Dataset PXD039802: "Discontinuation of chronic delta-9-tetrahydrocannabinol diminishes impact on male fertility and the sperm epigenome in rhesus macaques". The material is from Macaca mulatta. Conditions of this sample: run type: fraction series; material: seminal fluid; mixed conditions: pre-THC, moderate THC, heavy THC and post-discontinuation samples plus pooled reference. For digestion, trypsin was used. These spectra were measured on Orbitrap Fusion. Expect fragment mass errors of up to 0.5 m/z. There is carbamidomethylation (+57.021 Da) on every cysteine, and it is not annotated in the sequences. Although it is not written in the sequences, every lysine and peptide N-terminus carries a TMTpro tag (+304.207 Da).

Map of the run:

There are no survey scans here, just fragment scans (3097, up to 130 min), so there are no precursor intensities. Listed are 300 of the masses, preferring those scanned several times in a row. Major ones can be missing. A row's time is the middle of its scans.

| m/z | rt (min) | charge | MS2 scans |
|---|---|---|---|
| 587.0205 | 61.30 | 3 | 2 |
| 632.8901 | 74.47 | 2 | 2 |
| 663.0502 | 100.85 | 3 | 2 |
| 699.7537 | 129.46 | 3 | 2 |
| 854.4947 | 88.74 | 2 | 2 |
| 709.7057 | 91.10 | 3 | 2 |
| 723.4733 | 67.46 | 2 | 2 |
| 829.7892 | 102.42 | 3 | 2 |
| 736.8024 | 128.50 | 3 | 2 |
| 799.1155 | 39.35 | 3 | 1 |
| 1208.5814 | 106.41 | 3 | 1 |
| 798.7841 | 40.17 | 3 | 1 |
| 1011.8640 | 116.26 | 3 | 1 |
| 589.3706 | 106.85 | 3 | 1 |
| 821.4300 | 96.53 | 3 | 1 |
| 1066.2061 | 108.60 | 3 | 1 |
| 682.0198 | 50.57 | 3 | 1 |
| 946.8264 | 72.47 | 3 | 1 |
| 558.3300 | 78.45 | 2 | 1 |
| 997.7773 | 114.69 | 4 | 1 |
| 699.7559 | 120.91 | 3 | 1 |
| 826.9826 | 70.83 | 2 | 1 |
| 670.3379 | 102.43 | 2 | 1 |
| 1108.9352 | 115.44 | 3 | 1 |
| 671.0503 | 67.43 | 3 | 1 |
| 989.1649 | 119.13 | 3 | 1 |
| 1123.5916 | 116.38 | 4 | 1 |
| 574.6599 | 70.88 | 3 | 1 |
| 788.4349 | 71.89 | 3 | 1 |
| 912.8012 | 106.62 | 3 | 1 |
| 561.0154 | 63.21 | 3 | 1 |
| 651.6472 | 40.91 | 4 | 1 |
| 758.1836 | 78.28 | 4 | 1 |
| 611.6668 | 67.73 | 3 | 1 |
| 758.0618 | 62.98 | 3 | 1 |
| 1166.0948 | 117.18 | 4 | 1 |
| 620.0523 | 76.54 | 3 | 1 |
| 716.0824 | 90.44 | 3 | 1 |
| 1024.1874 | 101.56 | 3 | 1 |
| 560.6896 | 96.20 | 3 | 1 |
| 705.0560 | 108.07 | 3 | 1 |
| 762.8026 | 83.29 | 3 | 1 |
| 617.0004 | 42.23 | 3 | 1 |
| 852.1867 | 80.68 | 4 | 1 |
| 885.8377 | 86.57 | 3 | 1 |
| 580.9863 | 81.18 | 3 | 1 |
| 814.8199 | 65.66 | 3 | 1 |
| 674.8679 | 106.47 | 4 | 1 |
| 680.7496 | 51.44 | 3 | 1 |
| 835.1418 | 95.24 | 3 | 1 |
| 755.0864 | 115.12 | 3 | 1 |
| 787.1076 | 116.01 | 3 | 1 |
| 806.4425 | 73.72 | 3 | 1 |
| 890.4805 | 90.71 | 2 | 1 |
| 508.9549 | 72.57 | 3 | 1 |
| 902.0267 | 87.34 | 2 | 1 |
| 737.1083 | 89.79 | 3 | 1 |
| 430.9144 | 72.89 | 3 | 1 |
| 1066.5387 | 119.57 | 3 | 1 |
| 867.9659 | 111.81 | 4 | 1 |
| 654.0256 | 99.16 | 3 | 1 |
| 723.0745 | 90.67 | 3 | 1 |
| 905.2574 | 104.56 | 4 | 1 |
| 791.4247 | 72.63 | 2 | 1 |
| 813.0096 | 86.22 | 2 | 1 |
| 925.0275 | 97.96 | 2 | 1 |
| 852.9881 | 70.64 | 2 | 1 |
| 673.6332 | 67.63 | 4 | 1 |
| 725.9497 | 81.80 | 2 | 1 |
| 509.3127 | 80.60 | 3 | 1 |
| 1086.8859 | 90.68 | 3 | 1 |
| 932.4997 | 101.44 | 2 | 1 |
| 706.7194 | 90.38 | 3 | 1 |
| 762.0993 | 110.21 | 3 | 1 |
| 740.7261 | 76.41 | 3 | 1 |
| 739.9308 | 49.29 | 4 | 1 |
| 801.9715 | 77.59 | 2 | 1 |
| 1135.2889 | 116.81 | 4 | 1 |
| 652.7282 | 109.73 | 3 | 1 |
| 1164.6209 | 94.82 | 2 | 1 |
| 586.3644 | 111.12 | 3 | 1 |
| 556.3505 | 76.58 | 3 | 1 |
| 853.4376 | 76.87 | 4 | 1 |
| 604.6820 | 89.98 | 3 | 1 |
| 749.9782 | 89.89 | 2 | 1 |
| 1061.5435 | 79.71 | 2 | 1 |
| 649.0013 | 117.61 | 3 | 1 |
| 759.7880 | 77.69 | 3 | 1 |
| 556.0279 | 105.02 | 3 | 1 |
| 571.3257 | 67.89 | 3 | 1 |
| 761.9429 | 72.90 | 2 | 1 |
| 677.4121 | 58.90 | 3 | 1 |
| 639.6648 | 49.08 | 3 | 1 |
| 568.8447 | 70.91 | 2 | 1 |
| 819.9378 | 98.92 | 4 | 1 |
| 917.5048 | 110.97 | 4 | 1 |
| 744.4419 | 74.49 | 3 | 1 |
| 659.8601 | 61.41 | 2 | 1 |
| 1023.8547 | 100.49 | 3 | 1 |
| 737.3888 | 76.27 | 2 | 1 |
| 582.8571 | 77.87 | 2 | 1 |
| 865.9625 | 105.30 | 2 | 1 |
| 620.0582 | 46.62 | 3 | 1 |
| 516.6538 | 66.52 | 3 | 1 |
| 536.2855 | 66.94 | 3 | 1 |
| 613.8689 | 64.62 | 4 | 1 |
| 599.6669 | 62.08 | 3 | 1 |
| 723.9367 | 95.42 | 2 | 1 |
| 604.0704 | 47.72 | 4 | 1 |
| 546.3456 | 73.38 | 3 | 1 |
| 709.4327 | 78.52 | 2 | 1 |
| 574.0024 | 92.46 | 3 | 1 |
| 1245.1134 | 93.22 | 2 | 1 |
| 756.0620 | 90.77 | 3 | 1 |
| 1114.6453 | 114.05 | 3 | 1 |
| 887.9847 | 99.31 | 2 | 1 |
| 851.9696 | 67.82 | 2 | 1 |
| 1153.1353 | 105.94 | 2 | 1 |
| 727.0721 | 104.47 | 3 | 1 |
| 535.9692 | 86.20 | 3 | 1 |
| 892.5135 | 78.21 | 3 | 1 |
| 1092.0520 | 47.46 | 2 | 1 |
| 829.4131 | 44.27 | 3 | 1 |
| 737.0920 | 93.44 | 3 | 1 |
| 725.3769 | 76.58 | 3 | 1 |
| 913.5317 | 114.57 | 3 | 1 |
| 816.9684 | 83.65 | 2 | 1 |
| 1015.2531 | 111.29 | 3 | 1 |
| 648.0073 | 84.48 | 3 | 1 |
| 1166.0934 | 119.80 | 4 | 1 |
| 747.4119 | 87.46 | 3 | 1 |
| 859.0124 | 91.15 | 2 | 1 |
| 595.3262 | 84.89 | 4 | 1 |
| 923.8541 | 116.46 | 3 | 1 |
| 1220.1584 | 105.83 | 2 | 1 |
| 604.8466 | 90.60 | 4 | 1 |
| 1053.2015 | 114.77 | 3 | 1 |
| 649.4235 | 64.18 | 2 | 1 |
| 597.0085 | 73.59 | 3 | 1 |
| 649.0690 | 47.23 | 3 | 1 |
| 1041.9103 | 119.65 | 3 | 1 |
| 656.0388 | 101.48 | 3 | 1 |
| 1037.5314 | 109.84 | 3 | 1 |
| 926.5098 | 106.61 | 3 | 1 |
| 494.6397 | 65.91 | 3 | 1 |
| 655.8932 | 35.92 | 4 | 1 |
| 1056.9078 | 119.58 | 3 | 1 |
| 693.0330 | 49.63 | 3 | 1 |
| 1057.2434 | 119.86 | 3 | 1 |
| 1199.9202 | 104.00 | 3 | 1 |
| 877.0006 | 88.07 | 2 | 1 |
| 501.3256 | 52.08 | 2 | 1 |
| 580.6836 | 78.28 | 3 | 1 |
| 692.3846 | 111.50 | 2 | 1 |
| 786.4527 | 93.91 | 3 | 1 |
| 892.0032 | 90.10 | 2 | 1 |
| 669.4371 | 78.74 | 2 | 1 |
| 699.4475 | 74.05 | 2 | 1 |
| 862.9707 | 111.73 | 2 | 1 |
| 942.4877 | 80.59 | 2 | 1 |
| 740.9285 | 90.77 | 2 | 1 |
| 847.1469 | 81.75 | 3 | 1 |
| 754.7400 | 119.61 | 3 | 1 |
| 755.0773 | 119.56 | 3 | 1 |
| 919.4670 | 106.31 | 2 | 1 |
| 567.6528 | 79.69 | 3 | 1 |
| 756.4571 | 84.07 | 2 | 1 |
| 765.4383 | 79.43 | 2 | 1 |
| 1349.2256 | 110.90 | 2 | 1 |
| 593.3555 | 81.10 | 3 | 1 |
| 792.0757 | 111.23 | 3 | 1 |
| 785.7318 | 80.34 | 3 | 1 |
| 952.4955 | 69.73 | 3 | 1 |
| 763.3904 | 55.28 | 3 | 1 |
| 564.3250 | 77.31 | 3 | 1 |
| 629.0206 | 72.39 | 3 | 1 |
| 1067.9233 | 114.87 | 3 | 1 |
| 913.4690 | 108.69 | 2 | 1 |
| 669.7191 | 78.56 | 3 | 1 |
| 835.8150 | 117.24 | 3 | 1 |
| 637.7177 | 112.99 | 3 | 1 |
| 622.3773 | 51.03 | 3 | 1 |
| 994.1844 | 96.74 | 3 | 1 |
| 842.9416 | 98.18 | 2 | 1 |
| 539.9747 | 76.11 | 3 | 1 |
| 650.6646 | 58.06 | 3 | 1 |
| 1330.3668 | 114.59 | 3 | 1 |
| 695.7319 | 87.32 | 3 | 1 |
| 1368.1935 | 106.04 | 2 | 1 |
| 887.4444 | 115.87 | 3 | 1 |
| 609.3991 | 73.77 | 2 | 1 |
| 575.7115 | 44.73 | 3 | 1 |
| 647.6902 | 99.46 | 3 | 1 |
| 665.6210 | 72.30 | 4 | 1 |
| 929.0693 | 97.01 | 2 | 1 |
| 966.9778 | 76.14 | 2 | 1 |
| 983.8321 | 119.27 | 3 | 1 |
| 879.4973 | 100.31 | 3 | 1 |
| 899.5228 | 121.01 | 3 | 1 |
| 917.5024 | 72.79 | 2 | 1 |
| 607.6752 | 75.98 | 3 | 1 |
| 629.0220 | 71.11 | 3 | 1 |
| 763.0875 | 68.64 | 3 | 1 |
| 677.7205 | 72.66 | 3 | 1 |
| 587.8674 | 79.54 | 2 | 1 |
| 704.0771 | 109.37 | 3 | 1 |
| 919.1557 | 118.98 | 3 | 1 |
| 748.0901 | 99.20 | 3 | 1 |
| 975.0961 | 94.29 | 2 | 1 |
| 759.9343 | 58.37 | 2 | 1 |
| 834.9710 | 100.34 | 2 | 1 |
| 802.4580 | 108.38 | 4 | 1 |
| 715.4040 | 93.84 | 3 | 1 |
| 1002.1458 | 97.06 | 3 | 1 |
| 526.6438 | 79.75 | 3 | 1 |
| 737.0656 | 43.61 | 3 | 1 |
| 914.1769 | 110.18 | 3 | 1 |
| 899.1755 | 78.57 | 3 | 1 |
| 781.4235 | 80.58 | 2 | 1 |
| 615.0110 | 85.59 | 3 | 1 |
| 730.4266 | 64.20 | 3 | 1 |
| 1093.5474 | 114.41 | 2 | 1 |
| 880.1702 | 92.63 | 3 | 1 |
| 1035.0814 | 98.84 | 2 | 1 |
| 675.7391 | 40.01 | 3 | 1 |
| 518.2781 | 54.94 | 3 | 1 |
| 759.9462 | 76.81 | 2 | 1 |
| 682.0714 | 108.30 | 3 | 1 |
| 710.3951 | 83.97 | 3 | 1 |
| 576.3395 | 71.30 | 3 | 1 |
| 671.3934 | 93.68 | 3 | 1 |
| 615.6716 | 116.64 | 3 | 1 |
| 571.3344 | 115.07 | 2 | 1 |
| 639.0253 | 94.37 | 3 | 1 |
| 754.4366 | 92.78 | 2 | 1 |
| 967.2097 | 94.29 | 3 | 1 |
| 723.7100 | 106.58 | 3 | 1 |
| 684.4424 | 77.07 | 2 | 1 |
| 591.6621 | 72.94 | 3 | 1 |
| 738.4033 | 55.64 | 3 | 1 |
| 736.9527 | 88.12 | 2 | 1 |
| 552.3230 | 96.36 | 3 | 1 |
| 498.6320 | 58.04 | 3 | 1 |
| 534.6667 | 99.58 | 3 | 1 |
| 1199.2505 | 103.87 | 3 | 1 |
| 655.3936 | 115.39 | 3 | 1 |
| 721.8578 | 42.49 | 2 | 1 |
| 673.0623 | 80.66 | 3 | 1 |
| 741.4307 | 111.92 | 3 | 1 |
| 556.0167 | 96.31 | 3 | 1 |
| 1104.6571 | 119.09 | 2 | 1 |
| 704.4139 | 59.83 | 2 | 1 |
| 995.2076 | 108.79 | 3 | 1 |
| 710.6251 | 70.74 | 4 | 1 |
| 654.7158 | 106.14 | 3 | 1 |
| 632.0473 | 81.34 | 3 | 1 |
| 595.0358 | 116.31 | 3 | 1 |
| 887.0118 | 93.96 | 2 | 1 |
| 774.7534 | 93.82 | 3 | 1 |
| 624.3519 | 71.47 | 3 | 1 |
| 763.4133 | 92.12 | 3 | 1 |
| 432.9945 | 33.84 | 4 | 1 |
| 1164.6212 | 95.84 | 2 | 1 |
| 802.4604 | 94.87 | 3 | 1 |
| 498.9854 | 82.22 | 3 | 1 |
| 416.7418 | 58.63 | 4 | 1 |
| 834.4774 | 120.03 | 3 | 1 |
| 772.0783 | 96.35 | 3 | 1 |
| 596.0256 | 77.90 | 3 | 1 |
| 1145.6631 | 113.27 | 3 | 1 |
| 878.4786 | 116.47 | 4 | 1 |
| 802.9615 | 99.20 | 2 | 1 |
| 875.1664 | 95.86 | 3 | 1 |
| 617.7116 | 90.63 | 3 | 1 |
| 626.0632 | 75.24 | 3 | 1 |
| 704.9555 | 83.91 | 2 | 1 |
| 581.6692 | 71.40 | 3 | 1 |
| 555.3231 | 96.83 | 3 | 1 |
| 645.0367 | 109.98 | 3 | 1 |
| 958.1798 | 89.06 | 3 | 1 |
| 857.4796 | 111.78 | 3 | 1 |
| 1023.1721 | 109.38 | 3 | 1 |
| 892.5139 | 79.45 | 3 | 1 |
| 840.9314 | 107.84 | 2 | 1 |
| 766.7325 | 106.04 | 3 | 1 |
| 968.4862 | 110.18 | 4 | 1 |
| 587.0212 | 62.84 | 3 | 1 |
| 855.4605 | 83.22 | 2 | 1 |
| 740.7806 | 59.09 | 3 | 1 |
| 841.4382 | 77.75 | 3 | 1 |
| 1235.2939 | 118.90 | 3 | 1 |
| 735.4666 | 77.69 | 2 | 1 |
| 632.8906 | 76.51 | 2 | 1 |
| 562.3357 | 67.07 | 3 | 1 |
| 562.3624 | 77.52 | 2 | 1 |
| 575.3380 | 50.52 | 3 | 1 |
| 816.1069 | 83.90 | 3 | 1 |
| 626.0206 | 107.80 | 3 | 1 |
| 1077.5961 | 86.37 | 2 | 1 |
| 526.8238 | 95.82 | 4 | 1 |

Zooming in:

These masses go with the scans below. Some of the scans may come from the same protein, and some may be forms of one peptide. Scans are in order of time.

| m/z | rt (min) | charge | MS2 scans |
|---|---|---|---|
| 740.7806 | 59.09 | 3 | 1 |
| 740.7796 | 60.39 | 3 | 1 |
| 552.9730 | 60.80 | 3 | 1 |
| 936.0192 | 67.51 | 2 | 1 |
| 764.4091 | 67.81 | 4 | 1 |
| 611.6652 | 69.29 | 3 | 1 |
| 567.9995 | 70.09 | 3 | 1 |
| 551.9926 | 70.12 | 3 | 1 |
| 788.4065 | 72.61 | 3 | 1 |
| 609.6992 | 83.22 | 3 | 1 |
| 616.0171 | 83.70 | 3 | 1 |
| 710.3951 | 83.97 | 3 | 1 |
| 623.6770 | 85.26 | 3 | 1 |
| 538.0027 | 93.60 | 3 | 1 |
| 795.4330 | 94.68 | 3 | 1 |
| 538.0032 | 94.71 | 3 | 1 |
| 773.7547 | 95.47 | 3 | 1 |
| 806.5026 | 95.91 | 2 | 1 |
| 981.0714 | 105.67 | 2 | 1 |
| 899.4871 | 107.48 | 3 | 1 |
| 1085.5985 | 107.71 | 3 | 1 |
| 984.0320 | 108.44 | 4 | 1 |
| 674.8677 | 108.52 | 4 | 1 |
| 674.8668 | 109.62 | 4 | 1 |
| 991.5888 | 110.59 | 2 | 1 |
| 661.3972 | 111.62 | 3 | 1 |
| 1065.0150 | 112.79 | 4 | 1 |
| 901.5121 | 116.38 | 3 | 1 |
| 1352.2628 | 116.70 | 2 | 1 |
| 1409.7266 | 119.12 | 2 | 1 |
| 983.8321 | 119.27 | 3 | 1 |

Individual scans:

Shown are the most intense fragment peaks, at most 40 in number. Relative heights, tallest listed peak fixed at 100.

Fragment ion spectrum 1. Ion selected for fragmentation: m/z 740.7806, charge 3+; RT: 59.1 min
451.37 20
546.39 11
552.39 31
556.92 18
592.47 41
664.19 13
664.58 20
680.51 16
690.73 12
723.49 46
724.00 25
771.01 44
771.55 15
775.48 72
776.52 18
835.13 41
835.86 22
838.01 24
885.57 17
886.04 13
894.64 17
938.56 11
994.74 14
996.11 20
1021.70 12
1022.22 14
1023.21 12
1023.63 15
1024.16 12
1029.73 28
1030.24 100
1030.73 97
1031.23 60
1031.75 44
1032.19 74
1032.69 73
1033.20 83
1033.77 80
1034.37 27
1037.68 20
Top hit: QINDYVAKQTK
Certainty: secure, 99%
What each peak is: 451.37 y1, 546.39 b2, 552.39 y2, 556.92 y4²⁺, 592.47 y5²⁺, 680.51 y3, 723.49 y7²⁺, 771.01 b8²⁺, 775.48 b4, 776.52 b4 M+1, 835.13 b9²⁺, 838.01 y9²⁺, 885.57 b10²⁺ or y10-H2O²⁺, 894.64 y10²⁺, 938.56 b5, 1037.68 b6

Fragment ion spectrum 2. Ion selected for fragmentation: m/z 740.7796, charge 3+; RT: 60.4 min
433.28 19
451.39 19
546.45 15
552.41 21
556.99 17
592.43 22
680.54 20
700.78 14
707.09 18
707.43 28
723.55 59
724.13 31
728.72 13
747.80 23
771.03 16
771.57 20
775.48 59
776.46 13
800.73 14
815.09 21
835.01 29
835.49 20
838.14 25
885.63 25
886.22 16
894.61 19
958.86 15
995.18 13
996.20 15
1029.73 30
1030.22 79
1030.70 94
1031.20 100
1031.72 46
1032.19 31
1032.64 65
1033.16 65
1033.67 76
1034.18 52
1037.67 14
Same precursor as scan 1. The peaks in common include that scan's y1, y2, y3, y4²⁺, y5²⁺, y7²⁺, y9²⁺ and y10²⁺.
Top hit: QINDYVAKQTK
Certainty: secure, 99%
What each peak is: 433.28 b1, 451.39 y1, 546.45 b2, 552.41 y2, 556.99 y4²⁺, 592.43 y5²⁺, 680.54 y3, 723.55 y7²⁺, 771.03 b8²⁺, 775.48 b4, 776.46 b4 M+1, 835.01 b9²⁺, 838.14 y9²⁺, 885.63 b10²⁺ or y10-H2O²⁺, 894.61 y10²⁺, 1037.67 b6

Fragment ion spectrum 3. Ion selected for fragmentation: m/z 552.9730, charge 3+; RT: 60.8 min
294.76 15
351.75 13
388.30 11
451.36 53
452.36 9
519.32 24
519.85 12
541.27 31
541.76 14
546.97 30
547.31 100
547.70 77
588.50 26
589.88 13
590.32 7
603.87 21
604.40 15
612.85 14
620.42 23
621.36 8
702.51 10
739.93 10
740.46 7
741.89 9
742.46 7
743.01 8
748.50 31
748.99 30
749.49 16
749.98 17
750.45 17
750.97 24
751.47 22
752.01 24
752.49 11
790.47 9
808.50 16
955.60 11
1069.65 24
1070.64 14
Top hit: WETSFNHK
Certainty: secure, 98%
What each peak is: 294.76 y2²⁺, 351.75 y3²⁺, 451.36 y1, 452.36 y1 M+1, 519.32 y6²⁺, 547.31 precursor-H2O³⁺, 588.50 y2, 603.87 b7²⁺, 620.42 b2, 621.36 b2 M+1, 702.51 y3, 790.47 b4-H2O, 808.50 b4, 955.60 b5, 1069.65 b6, 1070.64 b6 M+1

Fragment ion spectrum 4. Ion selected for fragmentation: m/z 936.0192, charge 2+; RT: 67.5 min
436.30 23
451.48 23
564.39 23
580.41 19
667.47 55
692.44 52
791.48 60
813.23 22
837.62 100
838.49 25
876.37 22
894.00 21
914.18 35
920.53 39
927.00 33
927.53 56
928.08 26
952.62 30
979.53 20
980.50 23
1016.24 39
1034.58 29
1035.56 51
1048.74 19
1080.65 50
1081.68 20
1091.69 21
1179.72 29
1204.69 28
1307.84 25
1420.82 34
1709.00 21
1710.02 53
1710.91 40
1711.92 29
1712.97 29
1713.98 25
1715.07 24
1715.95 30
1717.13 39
Top hit: MQQVENGLSEK
Certainty: secure, 99%
What each peak is: 436.30 b1, 451.48 y1, 564.39 b2, 580.41 y2, 667.47 y3, 692.44 b3, 791.48 b4, 837.62 y5, 838.49 y5 M+1, 920.53 b5, 927.00 precursor-H2O²⁺, 1034.58 b6, 1080.65 y7, 1081.68 y7 M+1, 1091.69 b7, 1179.72 y8, 1204.69 b8, 1307.84 y9, 1420.82 b10

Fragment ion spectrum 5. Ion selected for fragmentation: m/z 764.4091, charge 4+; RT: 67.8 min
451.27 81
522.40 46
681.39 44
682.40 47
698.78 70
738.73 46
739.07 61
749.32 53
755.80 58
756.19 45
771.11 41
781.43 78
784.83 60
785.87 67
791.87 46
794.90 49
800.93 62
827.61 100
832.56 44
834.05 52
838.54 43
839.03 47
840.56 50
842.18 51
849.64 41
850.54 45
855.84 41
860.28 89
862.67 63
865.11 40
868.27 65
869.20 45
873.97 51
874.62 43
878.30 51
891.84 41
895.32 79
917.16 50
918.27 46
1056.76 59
Top hit: ATSKGCITIIGGGDTATCCAK
Certainty: secure, 99%
What each peak is: 451.27 y1, 522.40 y2, 682.40 y3, 771.11 b9²⁺, 827.61 b10²⁺, 865.11 y14²⁺, 1056.76 b16²⁺

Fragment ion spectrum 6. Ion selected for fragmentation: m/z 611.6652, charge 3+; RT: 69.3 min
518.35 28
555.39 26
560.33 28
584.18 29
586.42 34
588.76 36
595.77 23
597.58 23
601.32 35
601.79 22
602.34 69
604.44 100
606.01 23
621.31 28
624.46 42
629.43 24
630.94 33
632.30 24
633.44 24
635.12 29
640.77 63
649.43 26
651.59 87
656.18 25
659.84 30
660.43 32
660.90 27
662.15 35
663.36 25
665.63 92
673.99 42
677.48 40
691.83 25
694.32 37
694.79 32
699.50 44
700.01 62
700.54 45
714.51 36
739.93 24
Top hit: unassigned

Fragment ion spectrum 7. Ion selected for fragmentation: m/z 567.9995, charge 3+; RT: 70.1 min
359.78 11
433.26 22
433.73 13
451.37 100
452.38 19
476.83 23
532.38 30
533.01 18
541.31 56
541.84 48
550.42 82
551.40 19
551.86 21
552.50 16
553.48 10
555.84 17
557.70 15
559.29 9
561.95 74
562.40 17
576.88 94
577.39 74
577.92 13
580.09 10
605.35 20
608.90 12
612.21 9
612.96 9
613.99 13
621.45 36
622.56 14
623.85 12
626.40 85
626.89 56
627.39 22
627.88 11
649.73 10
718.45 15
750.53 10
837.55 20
Top hit: YHLFSEAVK
Certainty: secure, 99%
What each peak is: 359.78 b3²⁺, 433.73 b4²⁺, 451.37 y1, 452.38 y1 M+1, 476.83 b5²⁺, 532.38 y2-H2O or b6-H2O²⁺, 541.31 b6²⁺, 550.42 y2, 551.40 y2 M+1, 561.95 precursor-H2O³⁺, 576.88 b7²⁺, 577.39 a2, 605.35 b2, 621.45 y3, 622.56 y3 M+1, 626.40 b8²⁺, 718.45 b3, 750.53 y4, 837.55 y5

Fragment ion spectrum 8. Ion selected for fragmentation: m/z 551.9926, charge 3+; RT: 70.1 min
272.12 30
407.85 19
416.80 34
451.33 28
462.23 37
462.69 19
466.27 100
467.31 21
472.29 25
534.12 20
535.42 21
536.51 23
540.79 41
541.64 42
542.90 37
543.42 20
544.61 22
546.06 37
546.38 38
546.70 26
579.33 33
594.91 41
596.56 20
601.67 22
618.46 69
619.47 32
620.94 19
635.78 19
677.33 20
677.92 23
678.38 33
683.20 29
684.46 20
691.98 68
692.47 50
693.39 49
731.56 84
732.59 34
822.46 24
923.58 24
Top hit: VTLITENLGHPR
Certainty: secure, 99%
What each peak is: 272.12 y2, 462.23 y8²⁺, 466.27 y4, 467.31 y4 M+1, 472.29 b6-H2O²⁺, 546.38 precursor-H2O³⁺, 579.33 y5, 594.91 b8²⁺, 618.46 b3, 619.47 b3 M+1, 691.98 b10²⁺, 731.56 b4, 732.59 b4 M+1, 822.46 y7, 923.58 y8

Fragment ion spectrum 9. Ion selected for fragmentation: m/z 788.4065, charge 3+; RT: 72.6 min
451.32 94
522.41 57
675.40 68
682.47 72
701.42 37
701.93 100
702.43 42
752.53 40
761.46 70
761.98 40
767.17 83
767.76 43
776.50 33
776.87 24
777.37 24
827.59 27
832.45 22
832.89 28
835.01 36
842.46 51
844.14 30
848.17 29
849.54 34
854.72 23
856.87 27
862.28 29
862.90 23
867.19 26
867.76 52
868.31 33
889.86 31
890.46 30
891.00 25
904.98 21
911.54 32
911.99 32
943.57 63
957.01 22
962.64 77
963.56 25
Compared with scan 5, the neutral mass is about 691.41 Da lighter. The peaks in common include scan 5's y1, y2 and y3.
Top hit: GCITIIGGGDTATCCAK
Certainty: probable, 90%
What each peak is: 451.32 y1, 522.41 y2, 675.40 b11²⁺, 682.47 y3, 701.42 y11²⁺, 761.46 b13²⁺, 832.45 b14-H2O²⁺, 842.46 y4, 849.54 b5, 943.57 y5, 957.01 b16²⁺, 962.64 b6, 963.56 b6 M+1

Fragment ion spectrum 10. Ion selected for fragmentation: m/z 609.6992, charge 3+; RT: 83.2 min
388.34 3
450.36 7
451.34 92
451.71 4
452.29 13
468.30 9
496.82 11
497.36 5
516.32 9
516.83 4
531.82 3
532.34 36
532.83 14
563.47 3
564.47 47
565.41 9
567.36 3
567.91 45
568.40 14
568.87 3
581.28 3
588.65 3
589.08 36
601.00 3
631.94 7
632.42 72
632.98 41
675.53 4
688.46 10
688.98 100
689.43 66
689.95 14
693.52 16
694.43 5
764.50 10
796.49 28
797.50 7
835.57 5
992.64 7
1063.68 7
Top hit: YSLQPVAAELK
Certainty: secure, 99%
What each peak is: 451.34 y1, 468.30 b1, 496.82 b6²⁺, 516.32 y7²⁺, 532.34 b7²⁺, 564.47 y2, 565.41 y2 M+1, 567.91 b8²⁺, 632.42 b9²⁺, 675.53 y3-H2O, 688.98 b10²⁺, 693.52 y3, 694.43 y3 M+1, 764.50 y4, 796.49 b4, 797.50 b4 M+1, 835.57 y5, 992.64 b6, 1063.68 b7

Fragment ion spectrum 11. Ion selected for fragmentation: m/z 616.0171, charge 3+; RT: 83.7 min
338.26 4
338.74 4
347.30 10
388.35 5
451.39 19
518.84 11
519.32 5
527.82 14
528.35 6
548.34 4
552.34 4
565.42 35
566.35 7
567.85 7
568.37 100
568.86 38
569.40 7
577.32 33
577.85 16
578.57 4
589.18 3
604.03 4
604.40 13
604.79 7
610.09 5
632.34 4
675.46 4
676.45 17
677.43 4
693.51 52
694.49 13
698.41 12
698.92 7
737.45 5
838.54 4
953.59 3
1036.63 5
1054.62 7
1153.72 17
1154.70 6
Top hit: VFWTDTVQNK
Certainty: secure, 99%
What each peak is: 347.30 y3²⁺, 451.39 y1, 518.84 b6-H2O²⁺, 527.82 b6²⁺, 548.34 y2-NH3, 565.42 y2, 566.35 y2 M+1, 568.37 b7-H2O²⁺, 577.32 b7²⁺, 610.09 precursor-H2O³⁺, 675.46 y3-H2O, 676.45 y3-NH3, 677.43 y3-NH3 M+1, 693.51 y3, 694.49 y3 M+1, 698.41 b9²⁺, 737.45 b3, 838.54 b4, 953.59 b5, 1036.63 b6-H2O, 1054.62 b6, 1153.72 b7, 1154.70 b7 M+1

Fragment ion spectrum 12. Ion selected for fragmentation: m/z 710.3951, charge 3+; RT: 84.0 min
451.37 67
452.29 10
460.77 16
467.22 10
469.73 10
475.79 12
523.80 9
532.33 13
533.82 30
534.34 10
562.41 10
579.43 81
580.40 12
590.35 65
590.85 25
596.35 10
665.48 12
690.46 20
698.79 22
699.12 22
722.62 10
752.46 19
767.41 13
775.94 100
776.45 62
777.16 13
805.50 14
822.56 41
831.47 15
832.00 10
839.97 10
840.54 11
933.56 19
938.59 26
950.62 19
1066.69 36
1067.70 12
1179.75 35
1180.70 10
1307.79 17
Top hit: VNFSWQIQNEQK
Certainty: secure, 99%
What each peak is: 451.37 y1, 452.29 y1 M+1, 475.79 y5²⁺, 532.33 y6²⁺, 533.82 b6²⁺, 562.41 y2-NH3, 579.43 y2, 580.40 y2 M+1, 590.35 b7²⁺, 596.35 y7²⁺, 665.48 b3, 690.46 y3-H2O, 752.46 b4, 775.94 b10²⁺, 805.50 y4-NH3, 822.56 y4, 839.97 b11²⁺, 933.56 y5-NH3, 938.59 b5, 950.62 y5, 1066.69 b6, 1067.70 b6 M+1, 1179.75 b7, 1180.70 b7 M+1, 1307.79 b8

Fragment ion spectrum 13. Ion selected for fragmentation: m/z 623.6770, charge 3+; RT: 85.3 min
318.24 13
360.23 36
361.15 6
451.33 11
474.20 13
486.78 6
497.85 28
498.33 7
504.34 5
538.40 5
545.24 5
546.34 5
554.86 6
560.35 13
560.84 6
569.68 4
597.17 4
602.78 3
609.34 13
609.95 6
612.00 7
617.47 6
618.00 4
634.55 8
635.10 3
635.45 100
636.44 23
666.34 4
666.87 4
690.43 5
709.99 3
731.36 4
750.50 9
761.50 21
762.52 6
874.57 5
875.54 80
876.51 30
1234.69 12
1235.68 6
Top hit: AQWANPFDPSK
Certainty: secure, 99%
What each peak is: 318.24 y3²⁺, 451.33 y1, 486.78 b6²⁺, 497.85 y6²⁺, 504.34 b2, 538.40 y2, 554.86 y7²⁺, 560.35 b7²⁺, 617.47 y3-H2O, 635.45 y3, 636.44 y3 M+1, 666.34 b9²⁺, 690.43 b3, 709.99 b10²⁺, 750.50 y4, 761.50 b4, 762.52 b4 M+1, 875.54 b5, 876.51 b5 M+1, 1234.69 b8, 1235.68 b8 M+1

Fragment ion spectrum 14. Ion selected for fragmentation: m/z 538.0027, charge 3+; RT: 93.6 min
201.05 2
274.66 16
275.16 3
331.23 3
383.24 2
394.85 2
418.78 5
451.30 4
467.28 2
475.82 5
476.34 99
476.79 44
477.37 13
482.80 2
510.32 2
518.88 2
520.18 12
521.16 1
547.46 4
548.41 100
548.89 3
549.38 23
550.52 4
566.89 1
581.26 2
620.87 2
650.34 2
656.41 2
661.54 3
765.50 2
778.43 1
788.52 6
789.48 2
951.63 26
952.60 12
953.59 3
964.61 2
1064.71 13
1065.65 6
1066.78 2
Top hit: QLELYLPK
Certainty: secure, 99%
What each peak is: 274.66 y2²⁺, 331.23 y3²⁺, 451.30 y1, 476.34 b5²⁺, 548.41 y2, 661.54 y3, 788.52 b4, 789.48 b4 M+1, 951.63 b5, 952.60 b5 M+1, 1064.71 b6, 1065.65 b6 M+1

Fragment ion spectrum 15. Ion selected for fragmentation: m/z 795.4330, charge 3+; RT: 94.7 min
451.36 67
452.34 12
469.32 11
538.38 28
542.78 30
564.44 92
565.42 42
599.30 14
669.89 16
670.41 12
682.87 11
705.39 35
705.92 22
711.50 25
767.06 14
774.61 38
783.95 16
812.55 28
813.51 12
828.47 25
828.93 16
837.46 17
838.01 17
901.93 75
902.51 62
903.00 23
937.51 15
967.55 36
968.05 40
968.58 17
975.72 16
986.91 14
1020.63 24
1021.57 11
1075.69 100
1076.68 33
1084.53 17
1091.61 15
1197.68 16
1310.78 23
Top hit: VNEM(+15.99)IIGGGM(+15.99)AYTFLK
Certainty: probable, 90%
What each peak is: 451.36 y1, 452.34 y1 M+1, 564.44 y2, 565.42 y2 M+1, 669.89 b10²⁺, 682.87 y10²⁺, 705.39 b11²⁺, 711.50 y3, 812.55 y4, 813.51 y4 M+1, 828.47 b13-H2O²⁺, 837.46 b13²⁺, 901.93 b14-H2O²⁺, 967.55 b15²⁺, 975.72 y5, 1020.63 b6, 1021.57 b6 M+1

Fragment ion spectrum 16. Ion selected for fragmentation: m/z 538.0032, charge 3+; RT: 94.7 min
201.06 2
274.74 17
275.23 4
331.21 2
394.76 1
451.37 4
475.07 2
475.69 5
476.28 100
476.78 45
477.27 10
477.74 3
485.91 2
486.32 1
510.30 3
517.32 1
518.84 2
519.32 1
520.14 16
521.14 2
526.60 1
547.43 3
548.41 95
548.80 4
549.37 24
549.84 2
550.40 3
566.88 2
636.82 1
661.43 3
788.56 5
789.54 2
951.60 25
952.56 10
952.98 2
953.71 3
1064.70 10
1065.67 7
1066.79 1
Same precursor as scan 14. Shared peaks include scan 14's b4, b5, b5²⁺, b6, y1, y2, y2²⁺ and y3.
Top hit: QLELYLPK
Certainty: secure, 99%
What each peak is: 274.74 y2²⁺, 451.37 y1, 476.28 b5²⁺, 548.41 y2, 661.43 y3, 788.56 b4, 789.54 b4 M+1, 951.60 b5, 952.56 b5 M+1, 1064.70 b6, 1065.67 b6 M+1

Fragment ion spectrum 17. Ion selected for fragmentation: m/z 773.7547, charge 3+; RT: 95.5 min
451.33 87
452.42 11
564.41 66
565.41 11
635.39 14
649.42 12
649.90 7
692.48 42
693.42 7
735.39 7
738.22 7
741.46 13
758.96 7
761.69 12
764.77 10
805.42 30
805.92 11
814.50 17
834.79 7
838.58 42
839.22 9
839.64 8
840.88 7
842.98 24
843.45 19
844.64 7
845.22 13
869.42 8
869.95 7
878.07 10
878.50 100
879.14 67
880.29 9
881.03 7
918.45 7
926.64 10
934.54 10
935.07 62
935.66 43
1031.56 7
Top hit: LADSFPTNFGDSAGALK
Certainty: probable, 90%
What each peak is: 451.33 y1, 452.42 y1 M+1, 564.41 y2, 565.41 y2 M+1, 635.39 y3, 649.42 b9²⁺, 692.48 y4, 693.42 y4 M+1, 735.39 b11²⁺, 741.46 y12²⁺, 805.42 b13-H2O²⁺, 814.50 b13²⁺, 838.58 b5, 842.98 b14²⁺, 869.42 b15-H2O²⁺, 878.50 b15²⁺, 935.07 b16²⁺

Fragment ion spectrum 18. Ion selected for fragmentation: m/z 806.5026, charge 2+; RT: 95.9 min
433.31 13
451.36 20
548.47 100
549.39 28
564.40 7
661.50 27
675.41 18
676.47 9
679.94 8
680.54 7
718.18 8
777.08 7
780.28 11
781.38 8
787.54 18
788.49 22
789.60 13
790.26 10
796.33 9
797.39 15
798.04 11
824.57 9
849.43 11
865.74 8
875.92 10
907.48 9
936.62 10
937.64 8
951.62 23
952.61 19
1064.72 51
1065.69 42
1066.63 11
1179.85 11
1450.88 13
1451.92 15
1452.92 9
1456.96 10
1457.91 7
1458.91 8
Same neutral mass as scan 16, at another charge. Shared peaks include scan 16's b4, b5, b6, y1, y2 and y3.
Top hit: QLELYLPK
Certainty: secure, 99%
What each peak is: 433.31 b1, 451.36 y1, 548.47 y2, 549.39 y2 M+1, 661.50 y3, 675.41 b3, 676.47 b3 M+1, 788.49 b4, 789.60 b4 M+1, 797.39 precursor-H2O²⁺, 824.57 y4, 951.62 b5, 1064.72 b6, 1065.69 b6 M+1, 1179.85 y7

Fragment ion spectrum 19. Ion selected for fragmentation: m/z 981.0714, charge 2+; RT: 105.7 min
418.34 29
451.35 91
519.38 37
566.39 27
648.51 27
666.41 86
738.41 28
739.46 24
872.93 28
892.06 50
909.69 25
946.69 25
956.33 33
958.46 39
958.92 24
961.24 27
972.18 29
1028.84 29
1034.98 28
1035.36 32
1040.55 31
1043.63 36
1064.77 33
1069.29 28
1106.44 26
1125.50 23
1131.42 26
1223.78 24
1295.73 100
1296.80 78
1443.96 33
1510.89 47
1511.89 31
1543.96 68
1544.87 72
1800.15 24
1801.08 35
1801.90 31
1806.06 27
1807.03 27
Top hit: ITFPVDFVTADK
Certainty: secure, 98%
What each peak is: 418.34 b1, 451.35 y1, 519.38 b2, 566.39 y2, 648.51 b3-H2O or y9²⁺, 666.41 b3, 738.41 y4, 972.18 precursor-H2O²⁺, 1223.78 b8, 1295.73 y9, 1296.80 y9 M+1, 1510.89 b11, 1511.89 b11 M+1, 1543.96 y11, 1544.87 y11 M+1

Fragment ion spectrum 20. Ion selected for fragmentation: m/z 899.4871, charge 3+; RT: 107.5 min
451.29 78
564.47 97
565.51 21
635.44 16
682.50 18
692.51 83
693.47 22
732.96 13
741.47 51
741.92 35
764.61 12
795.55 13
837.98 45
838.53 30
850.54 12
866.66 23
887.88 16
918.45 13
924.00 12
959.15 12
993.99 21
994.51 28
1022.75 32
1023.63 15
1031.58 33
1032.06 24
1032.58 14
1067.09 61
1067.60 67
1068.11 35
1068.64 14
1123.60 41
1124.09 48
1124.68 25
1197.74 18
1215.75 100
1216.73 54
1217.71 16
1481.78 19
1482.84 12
Relative to scan 17, this peptide measures about 377.20 Da heavier. Shared peaks include that scan's y1, y2, y3, y4 and y12²⁺. Moved by the same mass, divided by the ion's charge: that scan's b5 to 1215.75 (b8 here), b9²⁺ to 837.98 (b12²⁺ here), b11²⁺ to 924.00 (b14²⁺ here), b14²⁺ to 1031.58 (b17²⁺ here), b15²⁺ to 1067.09 (b18²⁺ here).
Top hit: TLYLADSFPTNFGDSAGALK
Certainty: secure, 99%
What each peak is: 451.29 y1, 564.47 y2, 565.51 y2 M+1, 635.44 y3, 682.50 b3, 692.51 y4, 693.47 y4 M+1, 741.47 y12²⁺, 764.61 b11²⁺, 795.55 b4, 837.98 b12²⁺, 850.54 y6, 866.66 b5 or b13²⁺, 924.00 b14²⁺, 993.99 b16-H2O²⁺, 1022.75 y8, 1023.63 y8 M+1, 1031.58 b17²⁺, 1067.09 b18²⁺, 1123.60 b19²⁺, 1197.74 b8-H2O, 1215.75 b8, 1216.73 b8 M+1, 1481.78 y12, 1482.84 y12 M+1

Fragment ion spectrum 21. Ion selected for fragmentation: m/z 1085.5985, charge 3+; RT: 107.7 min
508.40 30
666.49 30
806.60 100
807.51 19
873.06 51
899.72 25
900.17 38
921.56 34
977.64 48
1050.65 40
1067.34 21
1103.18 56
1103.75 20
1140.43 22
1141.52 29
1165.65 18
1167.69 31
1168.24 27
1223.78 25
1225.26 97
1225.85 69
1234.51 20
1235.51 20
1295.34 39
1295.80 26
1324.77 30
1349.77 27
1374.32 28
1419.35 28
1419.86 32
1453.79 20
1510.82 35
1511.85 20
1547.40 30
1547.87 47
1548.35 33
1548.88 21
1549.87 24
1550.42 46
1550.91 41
Compared with scan 19, the neutral mass is about 1293.65 Da heavier. Recurring here: that scan's b3, b8 and b11.
Top hit: ITFPVDFVTADKFDEN(+0.98)AQVGK
Certainty: probable, 95%
What each peak is: 508.40 y2, 666.49 b3, 806.60 y5, 807.51 y5 M+1, 873.06 y10²⁺, 921.56 y6, 977.64 b6, 1050.65 y7, 1103.18 b14²⁺, 1165.65 y8, 1167.69 b15²⁺, 1223.78 b8, 1225.26 b16²⁺, 1295.34 y18²⁺, 1324.77 b9 or b18²⁺, 1374.32 b19²⁺, 1419.35 y20²⁺, 1510.82 b11, 1511.85 b11 M+1

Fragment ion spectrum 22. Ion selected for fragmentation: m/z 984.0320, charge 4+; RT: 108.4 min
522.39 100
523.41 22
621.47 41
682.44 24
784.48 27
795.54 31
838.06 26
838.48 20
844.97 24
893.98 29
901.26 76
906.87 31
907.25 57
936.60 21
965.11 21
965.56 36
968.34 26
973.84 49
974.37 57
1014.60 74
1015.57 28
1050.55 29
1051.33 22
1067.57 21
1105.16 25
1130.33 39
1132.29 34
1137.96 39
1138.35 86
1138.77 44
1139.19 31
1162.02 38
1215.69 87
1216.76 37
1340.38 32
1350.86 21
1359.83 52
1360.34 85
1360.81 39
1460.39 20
Against scan 20, the neutral mass is about 1236.66 Da heavier. The peaks in common include scan 20's b3, b4, b8 and b12²⁺. Moved by the same mass, divided by the ion's charge: that scan's y12²⁺ to 1359.83 (y20²⁺ here).
Top hit: TLYLADSFPTNFGDSAGALKQIN(+0.98)DYVAK
Certainty: probable, 85%
Other possibilities: something else (outside chance, 15%)
What each peak is: 522.39 y2, 523.41 y2 M+1, 621.47 y3, 682.44 b3, 784.48 y4, 795.54 b4, 838.06 b12²⁺, 901.26 y10²⁺, 907.25 y20³⁺, 936.60 y11²⁺, 965.11 y12²⁺, 1014.60 y6, 1015.57 y6 M+1, 1050.55 b7-H2O, 1130.33 y16²⁺, 1215.69 b8, 1216.76 b8 M+1, 1350.86 y20-H2O²⁺, 1359.83 y20²⁺, 1460.39 b22²⁺

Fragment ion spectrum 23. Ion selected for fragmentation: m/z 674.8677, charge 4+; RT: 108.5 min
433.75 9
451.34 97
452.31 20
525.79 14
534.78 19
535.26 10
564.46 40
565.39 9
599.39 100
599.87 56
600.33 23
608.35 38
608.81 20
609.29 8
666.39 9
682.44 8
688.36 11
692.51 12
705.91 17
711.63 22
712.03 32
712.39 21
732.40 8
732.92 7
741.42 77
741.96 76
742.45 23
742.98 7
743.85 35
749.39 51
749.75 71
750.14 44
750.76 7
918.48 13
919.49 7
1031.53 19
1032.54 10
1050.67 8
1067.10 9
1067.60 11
Same neutral mass as scan 20, at another charge. Shared peaks include that scan's b3, b17²⁺, b18²⁺, y1, y2, y4 and y12²⁺.
Top hit: TLYLADSFPTNFGDSAGALK
Certainty: probable, 90%
What each peak is: 451.34 y1, 452.31 y1 M+1, 564.46 y2, 565.39 y2 M+1, 682.44 b3, 692.51 y4, 732.40 y12-H2O²⁺, 741.42 y12²⁺, 1031.53 b17²⁺, 1050.67 b7-H2O, 1067.10 b18²⁺

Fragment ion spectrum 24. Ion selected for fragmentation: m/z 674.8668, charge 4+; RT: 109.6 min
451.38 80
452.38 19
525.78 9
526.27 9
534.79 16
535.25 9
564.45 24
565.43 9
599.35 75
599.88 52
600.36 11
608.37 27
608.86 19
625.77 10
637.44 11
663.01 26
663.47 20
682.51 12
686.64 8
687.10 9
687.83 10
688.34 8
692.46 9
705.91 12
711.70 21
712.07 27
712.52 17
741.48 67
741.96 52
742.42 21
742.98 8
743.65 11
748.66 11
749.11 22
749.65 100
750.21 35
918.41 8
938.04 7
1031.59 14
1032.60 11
Same neutral mass as scan 20, in a different charge state, but 2 min later. Recurring here: that scan's b3, b17²⁺, y1, y2, y4 and y12²⁺.
Top hit: TLYLADSFPTNFGDSAGALK
Certainty: probable, 90%
What each peak is: 451.38 y1, 452.38 y1 M+1, 564.45 y2, 565.43 y2 M+1, 682.51 b3, 692.46 y4, 741.48 y12²⁺, 1031.59 b17²⁺

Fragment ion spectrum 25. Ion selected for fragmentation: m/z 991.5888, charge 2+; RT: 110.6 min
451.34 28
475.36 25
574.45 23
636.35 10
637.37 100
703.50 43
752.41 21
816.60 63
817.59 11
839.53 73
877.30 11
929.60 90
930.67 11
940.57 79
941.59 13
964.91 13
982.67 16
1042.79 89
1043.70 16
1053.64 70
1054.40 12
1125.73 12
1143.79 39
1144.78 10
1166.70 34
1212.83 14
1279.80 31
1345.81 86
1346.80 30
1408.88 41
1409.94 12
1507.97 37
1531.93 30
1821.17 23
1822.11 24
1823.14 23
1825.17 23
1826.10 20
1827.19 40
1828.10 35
Top hit: GIVELLLTSDGEK
Certainty: secure, 99%
What each peak is: 451.34 y1, 475.36 b2, 574.45 b3, 637.37 y3, 703.50 b4, 752.41 y4, 816.60 b5, 817.59 b5 M+1, 839.53 y5, 929.60 b6, 930.67 b6 M+1, 940.57 y6, 941.59 y6 M+1, 982.67 precursor-H2O²⁺, 1042.79 b7, 1043.70 b7 M+1, 1053.64 y7, 1125.73 b8-H2O, 1143.79 b8, 1144.78 b8 M+1, 1166.70 y8, 1212.83 b9-H2O, 1279.80 y9, 1345.81 b10, 1346.80 b10 M+1, 1408.88 y10, 1409.94 y10 M+1, 1507.97 y11, 1531.93 b12

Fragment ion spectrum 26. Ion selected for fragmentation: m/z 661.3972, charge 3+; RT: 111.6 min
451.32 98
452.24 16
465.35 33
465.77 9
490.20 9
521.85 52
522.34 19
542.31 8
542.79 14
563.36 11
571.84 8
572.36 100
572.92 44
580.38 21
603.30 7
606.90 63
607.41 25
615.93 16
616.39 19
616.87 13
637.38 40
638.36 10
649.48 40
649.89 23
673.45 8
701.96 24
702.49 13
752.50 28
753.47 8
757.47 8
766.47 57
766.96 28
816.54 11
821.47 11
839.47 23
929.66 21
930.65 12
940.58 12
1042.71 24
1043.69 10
The same neutral mass as scan 25, at another charge. The peaks in common include scan 25's b5, b6, b7, y1, y3, y4, y5 and y6.
Top hit: GIVELLLTSDGEK
Certainty: secure, 99%
What each peak is: 451.32 y1, 452.24 y1 M+1, 465.35 b6²⁺, 521.85 b7²⁺, 563.36 y2-NH3 or b8-H2O²⁺, 572.36 b8²⁺, 580.38 y2, 606.90 b9-H2O²⁺, 616.39 b9²⁺, 637.38 y3, 638.36 y3 M+1, 673.45 b10²⁺, 701.96 b11²⁺, 752.50 y4, 753.47 y4 M+1, 757.47 b12-H2O²⁺, 766.47 b12²⁺, 816.54 b5, 821.47 y5-H2O, 839.47 y5, 929.66 b6, 930.65 b6 M+1, 940.58 y6, 1042.71 b7, 1043.69 b7 M+1

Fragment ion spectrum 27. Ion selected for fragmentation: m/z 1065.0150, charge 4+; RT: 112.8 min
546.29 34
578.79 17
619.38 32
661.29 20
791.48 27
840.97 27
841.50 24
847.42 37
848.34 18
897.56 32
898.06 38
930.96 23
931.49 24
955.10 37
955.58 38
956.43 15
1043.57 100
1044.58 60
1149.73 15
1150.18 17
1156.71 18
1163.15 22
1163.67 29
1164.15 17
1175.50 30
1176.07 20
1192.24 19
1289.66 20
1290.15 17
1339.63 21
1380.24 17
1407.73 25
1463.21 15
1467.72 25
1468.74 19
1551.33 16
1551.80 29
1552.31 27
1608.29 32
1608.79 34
Top hit: GAWPSTLLSVQHVLDCANAGSCEGGNDLPVWDYAHR
Certainty: probable, 90%
What each peak is: 546.29 y4, 578.79 y9²⁺, 619.38 b3, 661.29 y5, 791.48 b12²⁺, 840.97 b13²⁺, 847.42 y6, 848.34 y6 M+1, 897.56 b14²⁺, 955.10 b15²⁺, 1043.57 y8, 1044.58 y8 M+1, 1156.71 y9, 1163.15 b19²⁺, 1551.33 b27²⁺

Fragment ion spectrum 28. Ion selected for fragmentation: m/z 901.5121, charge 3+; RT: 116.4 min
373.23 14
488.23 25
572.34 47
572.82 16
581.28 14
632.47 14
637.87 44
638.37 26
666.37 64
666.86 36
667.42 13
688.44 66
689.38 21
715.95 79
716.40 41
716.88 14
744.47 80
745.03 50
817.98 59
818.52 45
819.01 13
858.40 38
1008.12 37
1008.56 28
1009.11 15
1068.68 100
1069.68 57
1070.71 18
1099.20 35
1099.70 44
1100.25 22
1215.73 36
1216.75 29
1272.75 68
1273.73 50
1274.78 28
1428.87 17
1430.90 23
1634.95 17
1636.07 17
Top hit: TLIANDGTALGVGFPIGITVDPTR
Certainty: probable, 90%
What each peak is: 373.23 y3, 488.23 y4, 581.28 b9²⁺, 632.47 b3, 688.44 y6, 689.38 y6 M+1, 715.95 b12²⁺, 744.47 b13²⁺, 817.98 b14²⁺, 858.40 y8, 1008.12 b18²⁺, 1068.68 y10, 1069.68 y10 M+1, 1099.20 b20-H2O²⁺, 1215.73 y11, 1216.75 y11 M+1, 1272.75 y12, 1273.73 y12 M+1, 1428.87 y14, 1430.90 b12, 1634.95 b14, 1636.07 b14 M+1

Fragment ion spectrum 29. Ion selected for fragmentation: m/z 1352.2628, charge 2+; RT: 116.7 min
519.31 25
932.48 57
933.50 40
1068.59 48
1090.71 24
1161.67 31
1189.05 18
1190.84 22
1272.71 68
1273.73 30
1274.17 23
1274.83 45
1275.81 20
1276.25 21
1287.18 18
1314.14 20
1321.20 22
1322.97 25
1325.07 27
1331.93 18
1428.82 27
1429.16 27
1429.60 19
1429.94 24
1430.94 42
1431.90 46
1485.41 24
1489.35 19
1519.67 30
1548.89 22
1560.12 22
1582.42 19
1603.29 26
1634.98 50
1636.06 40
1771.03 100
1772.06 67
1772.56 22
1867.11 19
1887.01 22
Top hit: TLIANDGTALGVGFPIGITVDPTR at M+1
Certainty: probable, 90%
What each peak is: 519.31 b2, 932.48 b6, 933.50 b6 M+1, 1068.59 y10, 1090.71 b8, 1161.67 b9, 1272.71 y12, 1273.73 y12 M+1, 1274.83 b10, 1275.81 b10 M+1, 1331.93 b11, 1428.82 y14, 1430.94 b12, 1431.90 b12 M+1, 1634.98 b14, 1636.06 b14 M+1, 1771.03 y18, 1772.06 y18 M+1

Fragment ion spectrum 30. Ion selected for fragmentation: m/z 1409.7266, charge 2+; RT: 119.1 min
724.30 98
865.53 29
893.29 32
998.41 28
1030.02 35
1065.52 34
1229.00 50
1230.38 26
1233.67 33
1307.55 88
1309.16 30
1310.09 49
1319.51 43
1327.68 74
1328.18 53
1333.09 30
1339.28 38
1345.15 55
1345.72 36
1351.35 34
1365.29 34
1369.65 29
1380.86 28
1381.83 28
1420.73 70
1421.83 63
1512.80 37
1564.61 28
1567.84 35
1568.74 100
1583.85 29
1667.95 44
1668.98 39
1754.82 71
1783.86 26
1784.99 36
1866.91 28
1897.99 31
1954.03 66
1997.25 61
Top hit: DGFQLSLGNALFTDLVVDVQDTF
Certainty: probable, 90%
What each peak is: 724.30 y6, 865.53 b5, 1065.52 b7, 1307.55 b10, 1381.83 y12-NH3, 1420.73 b11, 1421.83 b11 M+1, 1564.61 y14-H2O, 1567.84 b12, 1783.86 b14, 1784.99 b14 M+1, 1866.91 y17, 1954.03 y18

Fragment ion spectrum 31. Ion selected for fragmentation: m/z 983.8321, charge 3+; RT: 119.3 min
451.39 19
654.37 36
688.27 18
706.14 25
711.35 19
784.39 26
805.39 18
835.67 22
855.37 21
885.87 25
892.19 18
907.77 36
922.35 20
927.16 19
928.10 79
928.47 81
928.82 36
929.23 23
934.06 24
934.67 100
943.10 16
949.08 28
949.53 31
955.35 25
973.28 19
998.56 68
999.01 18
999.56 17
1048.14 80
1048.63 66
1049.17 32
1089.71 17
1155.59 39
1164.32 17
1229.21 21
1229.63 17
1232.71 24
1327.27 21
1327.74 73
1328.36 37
Top hit: DGFQLSLGNALFTDLVVDVQDTFM
Certainty: uncertain, 60%
Other possibilities: something else (uncertain, 40%)
What each peak is: 784.39 b12²⁺, 855.37 y7, 949.08 b15²⁺, 998.56 b16²⁺, 1048.14 b17²⁺, 1155.59 b19²⁺, 1327.27 b22²⁺

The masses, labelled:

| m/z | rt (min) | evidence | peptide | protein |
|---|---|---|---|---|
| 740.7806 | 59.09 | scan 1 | QINDYVAKQTK | SERPINA5 |
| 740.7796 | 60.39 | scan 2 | QINDYVAKQTK | SERPINA5 |
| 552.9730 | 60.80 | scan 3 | WETSFNHK | SERPINA5 |
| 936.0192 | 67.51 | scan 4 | MQQVENGLSEK | SERPINA5 |
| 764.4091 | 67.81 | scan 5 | ATSKGCITIIGGGDTATCCAK | PGK2 |
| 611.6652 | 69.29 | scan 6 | unknown | - |
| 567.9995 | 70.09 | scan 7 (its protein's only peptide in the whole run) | YHLFSEAVK | ART3 (rests on one peptide) |
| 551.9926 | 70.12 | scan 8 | VTLITENLGHPR | LRP2 |
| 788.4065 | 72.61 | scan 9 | GCITIIGGGDTATCCAK | PGK2 |
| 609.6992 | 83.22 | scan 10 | YSLQPVAAELK | PGK2 |
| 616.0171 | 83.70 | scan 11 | VFWTDTVQNK | LRP2 |
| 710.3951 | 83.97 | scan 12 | VNFSWQIQNEQK | GLB1L3 |
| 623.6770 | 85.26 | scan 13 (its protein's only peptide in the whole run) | AQWANPFDPSK | SERPINA7 (rests on one peptide) |
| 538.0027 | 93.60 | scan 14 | QLELYLPK | SERPINA5 |
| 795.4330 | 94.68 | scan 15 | VNEM(+15.99)IIGGGM(+15.99)AYTFLK | PGK2 |
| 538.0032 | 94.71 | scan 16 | QLELYLPK | SERPINA5 |
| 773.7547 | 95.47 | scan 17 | LADSFPTNFGDSAGALK | SERPINA5 |
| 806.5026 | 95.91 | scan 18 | QLELYLPK | SERPINA5 |
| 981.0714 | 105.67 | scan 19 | ITFPVDFVTADK | PGK2 |
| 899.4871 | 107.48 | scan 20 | TLYLADSFPTNFGDSAGALK | SERPINA5 |
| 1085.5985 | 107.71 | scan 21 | ITFPVDFVTADKFDEN(+0.98)AQVGK | PGK2 |
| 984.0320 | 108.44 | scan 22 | TLYLADSFPTNFGDSAGALKQIN(+0.98)DYVAK | SERPINA5 |
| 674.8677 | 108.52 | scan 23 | TLYLADSFPTNFGDSAGALK | SERPINA5 |
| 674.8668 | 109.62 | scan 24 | TLYLADSFPTNFGDSAGALK | SERPINA5 |
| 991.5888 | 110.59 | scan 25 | GIVELLLTSDGEK | GLB1L3 |
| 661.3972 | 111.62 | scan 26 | GIVELLLTSDGEK | GLB1L3 |
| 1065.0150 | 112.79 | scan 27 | GAWPSTLLSVQHVLDCANAGSCEGGNDLPVWDYAHR | CTSZ |
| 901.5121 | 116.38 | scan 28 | TLIANDGTALGVGFPIGITVDPTR | LRP2 |
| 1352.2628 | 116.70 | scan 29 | TLIANDGTALGVGFPIGITVDPTR at M+1 | LRP2 |
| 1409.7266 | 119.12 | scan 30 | DGFQLSLGNALFTDLVVDVQDTF | SERPINA5 |
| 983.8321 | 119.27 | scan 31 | DGFQLSLGNALFTDLVVDVQDTFM (uncertain) | SERPINA5, if the peptide is right |

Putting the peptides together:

- Scans 1, 2, 3, 4, 14, 16, 17, 18, 20, 22, 23, 24 and 30: 8 peptides of Serpin family A member 5 (SERPINA5, A0A5F8AF89). These scans cover residues 226-248, 254-284, 312-319, 378-388 and 401-408 of its 1039 residues. Scan 31 may belong here too.
- Scans 5, 9, 10, 15, 19 and 21: 6 peptides of Phosphoglycerate kinase (PGK2, F7H0D2). These scans cover residues 56-66, 211-226, 260-280 and 342-362 of its 377 residues.
- Scans 8, 11, 28 and 29: 3 peptides of Low-density lipoprotein receptor-related protein 2 (LRP2, A0A5F8ALS4). These scans cover residues 438-447, 502-513 and 1864-1887 of its 4660 residues.
- Scans 12, 25 and 26: 2 peptides of Beta-galactosidase (GLB1L3, I0FGL5). These scans cover residues 249-261 and 515-526 of its 653 residues.